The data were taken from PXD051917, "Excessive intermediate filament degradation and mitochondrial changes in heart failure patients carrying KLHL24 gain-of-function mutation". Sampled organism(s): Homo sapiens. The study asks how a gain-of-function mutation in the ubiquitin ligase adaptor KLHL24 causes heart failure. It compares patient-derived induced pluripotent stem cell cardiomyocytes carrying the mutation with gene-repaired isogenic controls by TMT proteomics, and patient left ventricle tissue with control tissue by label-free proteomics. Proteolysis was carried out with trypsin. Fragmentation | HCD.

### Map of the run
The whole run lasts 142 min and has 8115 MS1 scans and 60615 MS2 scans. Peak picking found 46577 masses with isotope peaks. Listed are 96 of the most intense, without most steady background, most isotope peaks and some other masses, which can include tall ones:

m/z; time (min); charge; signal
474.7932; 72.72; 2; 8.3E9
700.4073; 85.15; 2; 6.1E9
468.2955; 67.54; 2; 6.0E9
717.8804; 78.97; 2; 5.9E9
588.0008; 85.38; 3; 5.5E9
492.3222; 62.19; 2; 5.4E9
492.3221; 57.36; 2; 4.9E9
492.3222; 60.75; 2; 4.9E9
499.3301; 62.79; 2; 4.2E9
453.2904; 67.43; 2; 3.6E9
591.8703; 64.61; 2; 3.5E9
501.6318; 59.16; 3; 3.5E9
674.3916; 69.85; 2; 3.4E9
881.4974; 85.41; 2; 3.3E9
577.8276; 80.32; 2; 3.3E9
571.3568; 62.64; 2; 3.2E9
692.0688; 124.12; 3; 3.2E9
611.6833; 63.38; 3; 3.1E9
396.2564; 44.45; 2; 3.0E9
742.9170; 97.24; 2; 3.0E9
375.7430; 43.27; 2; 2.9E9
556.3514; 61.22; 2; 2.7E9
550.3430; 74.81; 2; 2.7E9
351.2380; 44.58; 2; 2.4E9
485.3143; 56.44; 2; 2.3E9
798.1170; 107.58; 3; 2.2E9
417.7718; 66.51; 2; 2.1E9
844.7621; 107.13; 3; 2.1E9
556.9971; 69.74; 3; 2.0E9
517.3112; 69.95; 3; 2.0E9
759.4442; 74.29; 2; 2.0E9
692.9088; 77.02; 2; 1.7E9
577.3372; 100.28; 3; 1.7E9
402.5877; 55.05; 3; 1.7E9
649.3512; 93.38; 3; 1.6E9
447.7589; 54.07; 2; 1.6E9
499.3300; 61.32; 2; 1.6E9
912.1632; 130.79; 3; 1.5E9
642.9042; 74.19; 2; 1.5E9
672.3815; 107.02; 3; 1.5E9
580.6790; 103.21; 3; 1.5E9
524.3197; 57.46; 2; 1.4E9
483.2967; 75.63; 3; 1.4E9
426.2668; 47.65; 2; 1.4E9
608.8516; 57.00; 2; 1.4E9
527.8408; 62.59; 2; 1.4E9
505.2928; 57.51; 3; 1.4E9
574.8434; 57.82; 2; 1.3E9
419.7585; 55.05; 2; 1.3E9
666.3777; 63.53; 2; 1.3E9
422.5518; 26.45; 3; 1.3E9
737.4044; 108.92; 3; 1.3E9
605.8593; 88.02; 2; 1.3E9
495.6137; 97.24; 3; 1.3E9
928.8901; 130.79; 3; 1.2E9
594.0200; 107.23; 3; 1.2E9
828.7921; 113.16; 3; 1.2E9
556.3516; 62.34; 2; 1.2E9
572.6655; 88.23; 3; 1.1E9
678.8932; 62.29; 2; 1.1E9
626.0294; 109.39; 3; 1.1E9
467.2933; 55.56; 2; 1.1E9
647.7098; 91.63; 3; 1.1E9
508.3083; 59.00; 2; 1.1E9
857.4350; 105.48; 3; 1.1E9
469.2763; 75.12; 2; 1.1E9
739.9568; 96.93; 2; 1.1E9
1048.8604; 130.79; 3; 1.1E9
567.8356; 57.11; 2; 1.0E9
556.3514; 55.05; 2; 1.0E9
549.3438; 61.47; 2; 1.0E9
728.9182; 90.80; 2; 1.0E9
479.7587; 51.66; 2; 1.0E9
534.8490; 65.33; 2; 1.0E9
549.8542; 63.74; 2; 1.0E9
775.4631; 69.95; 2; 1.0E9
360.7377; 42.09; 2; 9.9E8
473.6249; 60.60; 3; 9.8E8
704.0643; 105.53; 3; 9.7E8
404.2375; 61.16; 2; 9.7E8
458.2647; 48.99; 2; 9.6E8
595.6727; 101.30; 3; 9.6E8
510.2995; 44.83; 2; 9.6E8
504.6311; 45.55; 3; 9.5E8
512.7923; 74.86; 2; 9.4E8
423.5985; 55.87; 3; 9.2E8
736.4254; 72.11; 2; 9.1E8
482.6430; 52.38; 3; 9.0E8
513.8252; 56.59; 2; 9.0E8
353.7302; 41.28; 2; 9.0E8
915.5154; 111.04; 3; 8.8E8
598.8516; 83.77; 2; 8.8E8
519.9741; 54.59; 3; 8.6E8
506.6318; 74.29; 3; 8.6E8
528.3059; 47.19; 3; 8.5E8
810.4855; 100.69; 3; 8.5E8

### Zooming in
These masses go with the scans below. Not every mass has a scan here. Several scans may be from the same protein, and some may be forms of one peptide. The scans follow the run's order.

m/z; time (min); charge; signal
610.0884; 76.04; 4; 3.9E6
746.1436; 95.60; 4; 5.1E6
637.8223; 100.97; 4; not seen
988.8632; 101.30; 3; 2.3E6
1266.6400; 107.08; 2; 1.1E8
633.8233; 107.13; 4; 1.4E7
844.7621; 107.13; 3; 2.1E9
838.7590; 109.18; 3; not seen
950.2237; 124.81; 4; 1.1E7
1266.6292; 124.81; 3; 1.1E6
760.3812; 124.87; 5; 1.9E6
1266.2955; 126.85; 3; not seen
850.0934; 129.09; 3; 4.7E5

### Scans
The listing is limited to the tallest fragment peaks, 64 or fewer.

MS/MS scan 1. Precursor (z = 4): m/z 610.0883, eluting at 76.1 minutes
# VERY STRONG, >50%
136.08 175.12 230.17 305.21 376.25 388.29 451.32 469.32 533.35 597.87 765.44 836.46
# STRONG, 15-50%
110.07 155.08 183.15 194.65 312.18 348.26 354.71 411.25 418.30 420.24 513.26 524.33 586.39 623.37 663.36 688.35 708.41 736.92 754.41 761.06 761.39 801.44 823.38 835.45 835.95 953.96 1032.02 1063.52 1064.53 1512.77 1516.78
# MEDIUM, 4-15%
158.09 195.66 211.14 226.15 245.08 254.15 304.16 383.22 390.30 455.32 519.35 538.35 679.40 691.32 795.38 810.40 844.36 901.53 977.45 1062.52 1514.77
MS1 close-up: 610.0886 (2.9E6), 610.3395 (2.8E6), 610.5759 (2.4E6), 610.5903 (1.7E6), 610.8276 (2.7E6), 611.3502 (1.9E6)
Annotation: 175.12 -> y1; 312.18 -> y2; 411.25 -> y3; 524.33 -> y4; 708.41 -> y6; 354.71 -> y6++; 765.44 -> y7; 383.22 -> y7++; 418.30 -> b1; 469.32 -> b3++; 533.35 -> b4++; 597.87 -> b5++; 679.40 -> b6++; 736.92 -> b7++; 801.44 -> b8++; 158.09 -> y1-NH3; 1062.52 -> y10-H2O; 1063.52 -> y10-NH3; 390.30 -> a1; 155.08 -> int. GP; 245.08 -> int. DE; 110.07 -> Imm-H; 136.08 -> Imm-Y; 305.21 -> whole tag; 1064.53 -> y10-NH3 iso1
Matches:
1. [+304.2071]-ISK[+304.2071]QEYDEAGPSIVHR: high, 99%

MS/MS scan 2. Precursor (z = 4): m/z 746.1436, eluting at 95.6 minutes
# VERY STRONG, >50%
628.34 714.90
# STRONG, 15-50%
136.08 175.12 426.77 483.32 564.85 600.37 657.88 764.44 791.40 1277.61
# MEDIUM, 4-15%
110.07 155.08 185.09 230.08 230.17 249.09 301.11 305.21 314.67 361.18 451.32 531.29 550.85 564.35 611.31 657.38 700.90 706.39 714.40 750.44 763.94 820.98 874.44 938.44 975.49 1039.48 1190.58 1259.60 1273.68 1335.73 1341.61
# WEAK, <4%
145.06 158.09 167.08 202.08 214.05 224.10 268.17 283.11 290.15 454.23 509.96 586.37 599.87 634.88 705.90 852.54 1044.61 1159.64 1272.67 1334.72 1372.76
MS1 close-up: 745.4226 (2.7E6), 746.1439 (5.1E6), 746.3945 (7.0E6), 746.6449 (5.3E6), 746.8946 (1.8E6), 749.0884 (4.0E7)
Annotation: 175.12 -> y1; 290.15 -> y2; 361.18 -> y3; 531.29 -> y5; 628.34 -> y6; 314.67 -> y6++; 791.40 -> y7; 938.44 -> y8; 1039.48 -> y9; 1341.61 -> y13; 852.54 -> b2; 426.77 -> b2++; 483.32 -> b3++; 564.85 -> b4++; 600.37 -> b5++; 657.88 -> b6++; 714.90 -> b7++; 764.44 -> b8++; 820.98 -> b9++; 158.09 -> y1-NH3; 611.31 -> y6-NH3; 874.44 -> y8-CH4SO; 975.49 -> y9-CH4SO; 1190.58 -> y12-CH4SO; 1277.61 -> y13-CH4SO; 705.90 -> b7-H2O++; 706.39 -> b7-NH3++; 145.06 -> int. SG; 155.08 -> int. PG; 202.08 -> int. SGG; 230.08 -> int. N[+0.9840]N; 249.09 -> int. TM[+15.9949]; 268.17 -> int. PGI; 301.11 -> int. AN[+0.9840]N; 454.23 -> int. PGIAD; 136.08 -> Imm-Y; 305.21 -> whole tag
Matches:
1. [+304.2071]-K[+304.2071]DLYAN[+0.9840]NVLSGGTTM[+15.9949]YPGIADR: medium, 80%
2. [+304.2071]-K[+304.2071]DLYANN[+0.9840]VLSGGTTM[+15.9949]YPGIADR: very low, 20%
The fragments leave the site open.

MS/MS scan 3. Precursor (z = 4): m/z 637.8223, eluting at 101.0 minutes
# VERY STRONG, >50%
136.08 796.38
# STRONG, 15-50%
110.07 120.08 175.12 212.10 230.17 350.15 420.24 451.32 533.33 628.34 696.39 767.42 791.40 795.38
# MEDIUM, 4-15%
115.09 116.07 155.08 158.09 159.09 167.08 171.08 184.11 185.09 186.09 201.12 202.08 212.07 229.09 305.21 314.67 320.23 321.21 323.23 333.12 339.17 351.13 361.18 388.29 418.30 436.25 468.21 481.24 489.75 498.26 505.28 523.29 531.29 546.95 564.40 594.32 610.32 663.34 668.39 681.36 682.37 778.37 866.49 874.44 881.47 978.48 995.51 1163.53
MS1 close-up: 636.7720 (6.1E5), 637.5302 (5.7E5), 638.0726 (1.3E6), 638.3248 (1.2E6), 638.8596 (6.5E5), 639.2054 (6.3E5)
Annotation: 175.12 -> y1; 361.18 -> y3; 531.29 -> y5; 628.34 -> y6; 314.67 -> y6++; 791.40 -> y7; 420.24 -> b1; 533.33 -> b2; 696.39 -> b3; 767.42 -> b4; 881.47 -> b5; 995.51 -> b6; 158.09 -> y1-NH3; 874.44 -> y8-CH4SO; 978.48 -> b6-NH3; 668.39 -> a3; 155.08 -> int. PG; 186.09 -> int. AN; 201.12 -> int. LS; 202.08 -> int. SGG; 229.09 -> int. NN; 136.08 -> Imm-Y; 305.21 -> whole tag
Matches:
1. [+304.2071]-DLYANNVLSGGTTM[+15.9949]YPGIADR: high, 99%

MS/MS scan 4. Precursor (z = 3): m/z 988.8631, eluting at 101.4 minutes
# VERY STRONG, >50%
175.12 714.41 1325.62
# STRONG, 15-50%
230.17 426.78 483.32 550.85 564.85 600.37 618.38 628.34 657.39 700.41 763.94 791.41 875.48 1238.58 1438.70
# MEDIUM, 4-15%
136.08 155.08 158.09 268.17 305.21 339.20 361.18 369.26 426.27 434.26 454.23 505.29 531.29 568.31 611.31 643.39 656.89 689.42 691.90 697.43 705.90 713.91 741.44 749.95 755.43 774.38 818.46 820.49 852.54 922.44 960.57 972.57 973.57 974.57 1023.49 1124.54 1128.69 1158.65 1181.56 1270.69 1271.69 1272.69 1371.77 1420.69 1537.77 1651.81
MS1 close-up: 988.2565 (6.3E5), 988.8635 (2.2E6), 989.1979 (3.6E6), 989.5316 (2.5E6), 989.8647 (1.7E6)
Compared with scan 3, this peptide measures about 416.31 Da heavier. Shared peaks include that scan's y1, y3, y5, y6 and y7.
Annotation: 175.12 -> y1; 361.18 -> y3; 531.29 -> y5; 628.34 -> y6; 791.41 -> y7; 922.44 -> y8; 1023.49 -> y9; 1124.54 -> y10; 1181.56 -> y11; 1238.58 -> y12; 1325.62 -> y13; 1438.70 -> y14; 1537.77 -> y15; 1651.81 -> y16; 369.26 -> b1++; 852.54 -> b2; 426.78 -> b2++; 483.32 -> b3++; 1128.69 -> b4; 564.85 -> b4++; 600.37 -> b5++; 657.39 -> b6++; 714.41 -> b7++; 763.94 -> b8++; 820.49 -> b9++; 158.09 -> y1-NH3; 611.31 -> y6-NH3; 774.38 -> y7-NH3; 1420.69 -> y14-H2O; 705.90 -> b7-NH3++; 755.43 -> b8-NH3++; 155.08 -> int. PG; 268.17 -> int. PGI; 339.20 -> int. PGIA; 454.23 -> int. PGIAD; 136.08 -> Imm-Y; 305.21 -> whole tag
Matches:
1. [+304.2071]-K[+304.2071]DLYANNVLSGGTTMYPGIADR: high, 99%

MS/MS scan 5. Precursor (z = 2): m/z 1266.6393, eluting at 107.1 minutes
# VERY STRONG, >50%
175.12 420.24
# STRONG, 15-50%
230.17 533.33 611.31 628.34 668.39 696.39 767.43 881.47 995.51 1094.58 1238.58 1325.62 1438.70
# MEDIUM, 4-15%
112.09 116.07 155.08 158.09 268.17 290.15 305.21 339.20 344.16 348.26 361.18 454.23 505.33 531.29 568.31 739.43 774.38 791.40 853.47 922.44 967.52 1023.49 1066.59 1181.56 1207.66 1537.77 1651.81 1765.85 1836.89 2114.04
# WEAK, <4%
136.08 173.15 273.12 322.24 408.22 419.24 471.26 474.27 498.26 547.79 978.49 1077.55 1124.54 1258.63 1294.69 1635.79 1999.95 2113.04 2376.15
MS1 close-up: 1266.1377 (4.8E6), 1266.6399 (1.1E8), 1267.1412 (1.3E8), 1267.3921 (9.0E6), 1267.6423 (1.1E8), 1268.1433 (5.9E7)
Against scan 3, the neutral mass is about 16.00 Da lighter. Recurring here: scan 3's b4, b5, b6, y1, y3, y5, y6 and y7.
Annotation: 175.12 -> y1; 290.15 -> y2; 361.18 -> y3; 474.27 -> y4; 531.29 -> y5; 628.34 -> y6; 791.40 -> y7; 922.44 -> y8; 1023.49 -> y9; 1124.54 -> y10; 1181.56 -> y11; 1238.58 -> y12; 1325.62 -> y13; 1438.70 -> y14; 1537.77 -> y15; 1651.81 -> y16; 1765.85 -> y17; 1836.89 -> y18; 1999.95 -> y19; 2113.04 -> y20; 420.24 -> b1; 533.33 -> b2; 696.39 -> b3; 767.43 -> b4; 881.47 -> b5; 995.51 -> b6; 1094.58 -> b7; 1207.66 -> b8; 1294.69 -> b9; 158.09 -> y1-NH3; 273.12 -> y2-NH3; 344.16 -> y3-NH3; 611.31 -> y6-NH3; 774.38 -> y7-NH3; 978.49 -> b6-NH3; 1077.55 -> b7-NH3; 505.33 -> a2; 668.39 -> a3; 739.43 -> a4; 853.47 -> a5; 967.52 -> a6; 1066.59 -> a7; 155.08 -> int. PG; 268.17 -> int. PGI; 339.20 -> int. PGIA; 454.23 -> int. PGIAD; 112.09 -> Imm-R-NH3; 136.08 -> Imm-Y; 305.21 -> whole tag; 2114.04 -> y20 iso1
Matches:
1. [+304.2071]-DLYANNVLSGGTTMYPGIADR: high, 99%

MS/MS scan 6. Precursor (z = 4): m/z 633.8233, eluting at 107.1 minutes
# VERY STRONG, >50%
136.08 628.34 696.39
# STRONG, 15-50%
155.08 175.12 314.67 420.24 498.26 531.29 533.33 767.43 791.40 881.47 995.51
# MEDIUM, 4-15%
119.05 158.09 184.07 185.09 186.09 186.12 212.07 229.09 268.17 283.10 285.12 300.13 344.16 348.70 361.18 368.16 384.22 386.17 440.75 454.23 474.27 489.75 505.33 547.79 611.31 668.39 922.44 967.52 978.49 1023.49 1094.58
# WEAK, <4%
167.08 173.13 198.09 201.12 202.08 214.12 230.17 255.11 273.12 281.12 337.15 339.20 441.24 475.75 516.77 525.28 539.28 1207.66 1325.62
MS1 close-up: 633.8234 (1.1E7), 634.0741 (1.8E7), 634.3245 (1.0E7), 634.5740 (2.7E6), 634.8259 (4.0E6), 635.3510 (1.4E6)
The same neutral mass as scan 5, in a different charge state and at about the same time. Shared peaks include scan 5's y3, y4, y5, y6, y7, y8, y9 and y13.
Annotation: 175.12 -> y1; 361.18 -> y3; 474.27 -> y4; 531.29 -> y5; 628.34 -> y6; 314.67 -> y6++; 791.40 -> y7; 922.44 -> y8; 1023.49 -> y9; 1325.62 -> y13; 420.24 -> b1; 533.33 -> b2; 696.39 -> b3; 767.43 -> b4; 881.47 -> b5; 995.51 -> b6; 1094.58 -> b7; 1207.66 -> b8; 158.09 -> y1-NH3; 273.12 -> y2-NH3; 344.16 -> y3-NH3; 611.31 -> y6-NH3; 978.49 -> b6-NH3; 505.33 -> a2; 668.39 -> a3; 967.52 -> a6; 155.08 -> int. PG; 173.13 -> int. LS-CO; 184.07 -> int. SGG-H2O; 186.09 -> int. AN; 186.12 -> int. NV-CO; 201.12 -> int. LS; 202.08 -> int. SGG; 214.12 -> int. NV; 229.09 -> int. NN; 268.17 -> int. PGI; 300.13 -> int. ANN; 339.20 -> int. PGIA; 454.23 -> int. PGIAD; 136.08 -> Imm-Y
Matches:
1. [+304.2071]-DLYANNVLSGGTTMYPGIADR: high, 99%

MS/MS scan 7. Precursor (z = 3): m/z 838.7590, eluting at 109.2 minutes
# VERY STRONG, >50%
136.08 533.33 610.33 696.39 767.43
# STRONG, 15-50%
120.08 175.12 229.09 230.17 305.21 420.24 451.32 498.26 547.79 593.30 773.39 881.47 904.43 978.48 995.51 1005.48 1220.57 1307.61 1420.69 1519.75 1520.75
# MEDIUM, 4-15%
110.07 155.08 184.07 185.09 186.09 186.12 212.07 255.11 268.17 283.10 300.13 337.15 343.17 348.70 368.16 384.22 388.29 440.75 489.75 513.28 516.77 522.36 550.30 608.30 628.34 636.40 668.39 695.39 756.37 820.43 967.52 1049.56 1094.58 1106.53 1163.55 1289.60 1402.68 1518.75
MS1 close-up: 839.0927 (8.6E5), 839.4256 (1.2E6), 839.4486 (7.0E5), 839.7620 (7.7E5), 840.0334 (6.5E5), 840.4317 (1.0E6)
Relative to scan 5, this peptide measures about 18.01 Da lighter. Recurring here: that scan's b1, b2, b3, b4, b5, b6, b7 and y1. Shifted by that mass: that scan's y3 to 343.17, y5 to 513.28, y6 to 610.33, y7 to 773.39, y8 to 904.43.
Annotation: 175.12 -> y1; 343.17 -> y3; 513.28 -> y5; 610.33 -> y6; 773.39 -> y7; 904.43 -> y8; 1005.48 -> y9; 1106.53 -> y10; 1163.55 -> y11; 1220.57 -> y12; 1307.61 -> y13; 1420.69 -> y14; 1519.75 -> y15; 420.24 -> b1; 533.33 -> b2; 696.39 -> b3; 767.43 -> b4; 881.47 -> b5; 995.51 -> b6; 1094.58 -> b7; 255.11 -> y2-NH3; 593.30 -> y6-NH3; 756.37 -> y7-NH3; 1289.60 -> y13-H2O; 1402.68 -> y14-H2O; 978.48 -> b6-NH3; 668.39 -> a3; 967.52 -> a6; 155.08 -> int. PG; 186.09 -> int. AN; 229.09 -> int. NN; 268.17 -> int. PGI; 300.13 -> int. ANN; 136.08 -> Imm-Y; 305.21 -> whole tag; 1520.75 -> y15 iso1
Matches:
1. [+304.2071]-DLYANNVLSGGTTMYPGIAD[-18.0106]R: fairly high, 90%

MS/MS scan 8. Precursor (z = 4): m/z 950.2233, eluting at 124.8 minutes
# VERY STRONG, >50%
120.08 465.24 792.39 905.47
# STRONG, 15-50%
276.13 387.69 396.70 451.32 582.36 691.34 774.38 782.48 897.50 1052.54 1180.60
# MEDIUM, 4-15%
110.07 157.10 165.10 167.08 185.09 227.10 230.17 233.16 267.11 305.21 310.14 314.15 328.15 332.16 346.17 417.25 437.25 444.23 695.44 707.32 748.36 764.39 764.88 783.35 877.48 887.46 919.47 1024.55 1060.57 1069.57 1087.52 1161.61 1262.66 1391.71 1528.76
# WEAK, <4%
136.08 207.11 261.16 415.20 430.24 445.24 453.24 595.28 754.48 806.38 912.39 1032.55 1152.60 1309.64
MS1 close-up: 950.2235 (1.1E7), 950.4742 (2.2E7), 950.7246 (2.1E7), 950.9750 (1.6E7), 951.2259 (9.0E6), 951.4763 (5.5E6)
Annotation: 451.32 -> y1; 582.36 -> y2; 695.44 -> y3; 782.48 -> y4; 897.50 -> y5; 1060.57 -> y6; 1161.61 -> y7; 1262.66 -> y8; 1391.71 -> y9; 1528.76 -> y10; 764.88 -> y10++; 1087.52 -> y17++; 1309.64 -> y21++; 465.24 -> b1; 691.34 -> b3; 792.39 -> b4; 905.47 -> b5; 1052.54 -> b6; 1180.60 -> b7; 774.38 -> b4-H2O; 887.46 -> b5-H2O; 437.25 -> a1; 764.39 -> a4; 877.48 -> a5; 1024.55 -> a6; 1152.60 -> a7; 157.10 -> int. PS-CO; 167.08 -> int. PS-H2O; 185.09 -> int. PS; 227.10 -> int. PE; 233.16 -> int. LF-CO; 261.16 -> int. LF; 267.11 -> int. HE; 276.13 -> int. FQ; 310.14 -> int. PET-H2O; 314.15 -> int. PSF-H2O; 328.15 -> int. PET; 332.16 -> int. PSF; 445.24 -> int. PSFI; 110.07 -> Imm-H; 120.08 -> Imm-F; 136.08 -> Imm-Y; 305.21 -> whole tag
Matches:
1. [+304.2071]-C[+57.0215]PETLFQPSFIGMESAGIHETTYN[+0.9840]SIMK[+304.2071]: high, 99%

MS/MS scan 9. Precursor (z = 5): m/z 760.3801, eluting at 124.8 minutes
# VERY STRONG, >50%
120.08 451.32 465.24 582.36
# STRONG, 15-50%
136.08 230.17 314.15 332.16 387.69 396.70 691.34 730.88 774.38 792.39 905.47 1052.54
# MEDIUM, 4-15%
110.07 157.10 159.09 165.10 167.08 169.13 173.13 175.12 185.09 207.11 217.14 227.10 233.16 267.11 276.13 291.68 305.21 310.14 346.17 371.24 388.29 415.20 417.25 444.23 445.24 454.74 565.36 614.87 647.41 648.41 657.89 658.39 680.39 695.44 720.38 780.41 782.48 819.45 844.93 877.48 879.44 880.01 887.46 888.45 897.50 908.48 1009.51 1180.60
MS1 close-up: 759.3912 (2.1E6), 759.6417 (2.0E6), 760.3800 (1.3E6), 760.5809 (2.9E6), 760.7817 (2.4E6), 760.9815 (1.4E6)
Same neutral mass as scan 8, in a different charge state and at about the same time. Recurring here: scan 8's b5, b6, b7, y1, y2, y3, y4 and y5.
Annotation: 451.32 -> y1; 582.36 -> y2; 291.68 -> y2++; 695.44 -> y3; 782.48 -> y4; 897.50 -> y5; 465.24 -> b1; 691.34 -> b3; 792.39 -> b4; 905.47 -> b5; 1052.54 -> b6; 1180.60 -> b7; 774.38 -> b4-H2O; 887.46 -> b5-H2O; 877.48 -> a5; 157.10 -> int. PS-CO; 167.08 -> int. PS-H2O; 185.09 -> int. PS; 227.10 -> int. PE; 267.11 -> int. HE; 276.13 -> int. FQ; 314.15 -> int. PSF-H2O; 332.16 -> int. PSF; 445.24 -> int. PSFI; 110.07 -> Imm-H; 120.08 -> Imm-F; 136.08 -> Imm-Y; 305.21 -> whole tag
Matches:
1. [+304.2071]-C[+57.0215]PETLFQPSFIGMESAGIHETTYN[+0.9840]SIMK[+304.2071]: fairly high, 90%

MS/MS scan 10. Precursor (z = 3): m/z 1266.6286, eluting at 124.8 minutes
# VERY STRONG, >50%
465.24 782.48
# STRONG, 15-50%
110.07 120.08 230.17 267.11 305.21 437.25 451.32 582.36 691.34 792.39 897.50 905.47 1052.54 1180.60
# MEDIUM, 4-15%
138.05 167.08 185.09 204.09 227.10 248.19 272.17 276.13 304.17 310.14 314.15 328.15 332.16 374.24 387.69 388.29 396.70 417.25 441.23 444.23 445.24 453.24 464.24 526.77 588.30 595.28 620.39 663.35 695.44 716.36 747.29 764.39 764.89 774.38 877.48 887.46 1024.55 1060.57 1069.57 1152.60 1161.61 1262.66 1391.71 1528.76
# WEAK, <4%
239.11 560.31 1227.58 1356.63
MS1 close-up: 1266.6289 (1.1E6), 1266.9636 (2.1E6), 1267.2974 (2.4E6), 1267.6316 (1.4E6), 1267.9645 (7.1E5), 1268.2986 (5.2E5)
Same neutral mass as scan 8, in a different charge state and at about the same time. Shared peaks include that scan's y4, y5, y6, y7, y8, y9, y10 and y10++.
Annotation: 451.32 -> y1; 582.36 -> y2; 695.44 -> y3; 782.48 -> y4; 897.50 -> y5; 1060.57 -> y6; 1161.61 -> y7; 1262.66 -> y8; 1391.71 -> y9; 1528.76 -> y10; 764.89 -> y10++; 465.24 -> b1; 691.34 -> b3; 792.39 -> b4; 905.47 -> b5; 1052.54 -> b6; 1180.60 -> b7; 774.38 -> b4-H2O; 887.46 -> b5-H2O; 437.25 -> a1; 663.35 -> a3; 764.39 -> a4; 877.48 -> a5; 1024.55 -> a6; 1152.60 -> a7; 167.08 -> int. PS-H2O; 185.09 -> int. PS; 227.10 -> int. PE; 239.11 -> int. HE-CO; 267.11 -> int. HE; 276.13 -> int. FQ; 310.14 -> int. PET-H2O; 314.15 -> int. PSF-H2O; 328.15 -> int. PET; 332.16 -> int. PSF; 441.23 -> int. PETL; 445.24 -> int. PSFI; 588.30 -> int. PETLF; 716.36 -> int. PETLFQ; 110.07 -> Imm-H; 120.08 -> Imm-F; 305.21 -> whole tag
Matches:
1. [+304.2071]-C[+57.0215]PETLFQPSFIGMESAGIHETTYN[+0.9840]SIMK[+304.2071]: high, 99%

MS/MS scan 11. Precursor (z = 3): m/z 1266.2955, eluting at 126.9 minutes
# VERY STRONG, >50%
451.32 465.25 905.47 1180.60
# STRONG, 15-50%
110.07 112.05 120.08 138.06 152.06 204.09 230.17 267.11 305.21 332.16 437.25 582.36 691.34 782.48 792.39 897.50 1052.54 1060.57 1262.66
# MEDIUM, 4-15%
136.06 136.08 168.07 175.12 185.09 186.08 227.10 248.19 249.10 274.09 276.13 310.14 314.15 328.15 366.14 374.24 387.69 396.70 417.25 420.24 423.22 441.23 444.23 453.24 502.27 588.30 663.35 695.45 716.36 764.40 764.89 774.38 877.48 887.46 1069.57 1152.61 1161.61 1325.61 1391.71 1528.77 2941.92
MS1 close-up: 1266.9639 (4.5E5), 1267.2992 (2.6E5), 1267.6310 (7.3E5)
Against scan 10, the neutral mass is about 1.00 Da lighter. The peaks in common include scan 10's b4, b5, b6, b7, y1, y2, y3 and y4. Moved by the same mass, divided by the ion's charge: scan 10's y10++ to 764.40.
Annotation: 451.32 -> y1; 582.36 -> y2; 695.45 -> y3; 782.48 -> y4; 764.40 -> y10++; 465.25 -> b1; 691.34 -> b3; 792.39 -> b4; 905.47 -> b5; 1052.54 -> b6; 1180.60 -> b7; 774.38 -> b4-H2O; 887.46 -> b5-H2O; 437.25 -> a1; 663.35 -> a3; 877.48 -> a5; 1152.61 -> a7; 185.09 -> int. PS; 227.10 -> int. PE; 249.10 -> int. HE-H2O; 267.11 -> int. HE; 276.13 -> int. FQ; 310.14 -> int. PET-H2O; 314.15 -> int. PSF-H2O; 328.15 -> int. PET; 332.16 -> int. PSF; 441.23 -> int. PETL; 502.27 -> int. PSFIG; 588.30 -> int. PETLF; 716.36 -> int. PETLFQ; 110.07 -> Imm-H; 120.08 -> Imm-F; 136.08 -> Imm-Y; 305.21 -> whole tag
Matches:
1. [+304.2071]-C[+57.0215]PETLFQPSFIGMESAGIHETTYNSIMK[+304.2071]: fairly high, 90%

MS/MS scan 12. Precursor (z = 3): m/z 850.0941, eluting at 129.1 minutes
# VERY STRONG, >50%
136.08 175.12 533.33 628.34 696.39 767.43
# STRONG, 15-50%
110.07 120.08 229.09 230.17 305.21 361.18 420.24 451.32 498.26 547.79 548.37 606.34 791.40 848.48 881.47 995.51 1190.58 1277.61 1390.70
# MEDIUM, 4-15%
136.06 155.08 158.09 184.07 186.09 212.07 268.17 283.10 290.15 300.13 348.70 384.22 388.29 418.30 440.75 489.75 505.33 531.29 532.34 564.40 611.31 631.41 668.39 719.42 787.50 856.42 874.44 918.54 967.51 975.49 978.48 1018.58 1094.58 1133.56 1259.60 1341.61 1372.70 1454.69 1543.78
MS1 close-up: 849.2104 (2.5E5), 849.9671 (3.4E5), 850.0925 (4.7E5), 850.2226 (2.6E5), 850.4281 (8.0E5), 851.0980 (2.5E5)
The same neutral mass as scan 3, at another charge, but 28 min later. Recurring here: that scan's b4, b5, b6, y1, y3, y5, y6 and y7.
Annotation: 175.12 -> y1; 290.15 -> y2; 361.18 -> y3; 531.29 -> y5; 628.34 -> y6; 791.40 -> y7; 1341.61 -> y13; 1454.69 -> y14; 420.24 -> b1; 533.33 -> b2; 696.39 -> b3; 767.43 -> b4; 881.47 -> b5; 995.51 -> b6; 1094.58 -> b7; 158.09 -> y1-NH3; 611.31 -> y6-NH3; 874.44 -> y8-CH4SO; 975.49 -> y9-CH4SO; 1133.56 -> y11-CH4SO; 1190.58 -> y12-CH4SO; 1277.61 -> y13-CH4SO; 1390.70 -> y14-CH4SO; 978.48 -> b6-NH3; 505.33 -> a2; 668.39 -> a3; 967.51 -> a6; 155.08 -> int. PG; 186.09 -> int. AN; 229.09 -> int. NN; 268.17 -> int. PGI; 300.13 -> int. ANN; 136.08 -> Imm-Y; 305.21 -> whole tag
Matches:
1. [+304.2071]-DLYANNVLSGGTTM[+15.9949]YPGIADR: high, 99%

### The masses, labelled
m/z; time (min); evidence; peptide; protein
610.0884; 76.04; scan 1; [+304.2071]-ISK[+304.2071]QEYDEAGPSIVHR; ACTC1 (or a close relative)
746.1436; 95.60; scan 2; [+304.2071]-K[+304.2071]DLYAN[+0.9840]NVLSGGTTM[+15.9949]YPGIADR (site uncertain); ACTC1 (or a close relative)
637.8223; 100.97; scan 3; [+304.2071]-DLYANNVLSGGTTM[+15.9949]YPGIADR; ACTC1 (or a close relative)
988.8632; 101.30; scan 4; [+304.2071]-K[+304.2071]DLYANNVLSGGTTMYPGIADR; ACTC1 (or a close relative)
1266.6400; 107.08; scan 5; [+304.2071]-DLYANNVLSGGTTMYPGIADR; ACTC1 (or a close relative)
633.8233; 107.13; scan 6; [+304.2071]-DLYANNVLSGGTTMYPGIADR; ACTC1 (or a close relative)
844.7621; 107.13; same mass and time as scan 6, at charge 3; [+304.2071]-DLYANNVLSGGTTMYPGIADR; ACTC1 (or a close relative)
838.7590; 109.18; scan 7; [+304.2071]-DLYANNVLSGGTTMYPGIAD[-18.0106]R; ACTC1 (or a close relative)
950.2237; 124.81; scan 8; [+304.2071]-C[+57.0215]PETLFQPSFIGMESAGIHETTYN[+0.9840]SIMK[+304.2071]; ACTC1 (or a close relative)
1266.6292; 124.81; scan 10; [+304.2071]-C[+57.0215]PETLFQPSFIGMESAGIHETTYN[+0.9840]SIMK[+304.2071]; ACTC1 (or a close relative)
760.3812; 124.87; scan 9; [+304.2071]-C[+57.0215]PETLFQPSFIGMESAGIHETTYN[+0.9840]SIMK[+304.2071]; ACTC1 (or a close relative)
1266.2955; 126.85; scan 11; [+304.2071]-C[+57.0215]PETLFQPSFIGMESAGIHETTYNSIMK[+304.2071]; ACTC1 (or a close relative)
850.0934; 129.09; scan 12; [+304.2071]-DLYANNVLSGGTTM[+15.9949]YPGIADR; ACTC1 (or a close relative)

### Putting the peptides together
- Scans 1, 2, 3, 4, 5, 6, 7, 8, 9, 10, 11 and 12: 4 peptides of Actin, alpha cardiac muscle 1 (ACTC1, P68032). These scans cover residues 259-286, 293-314 and 359-374 of its 377 residues. Each could also come from a close relative.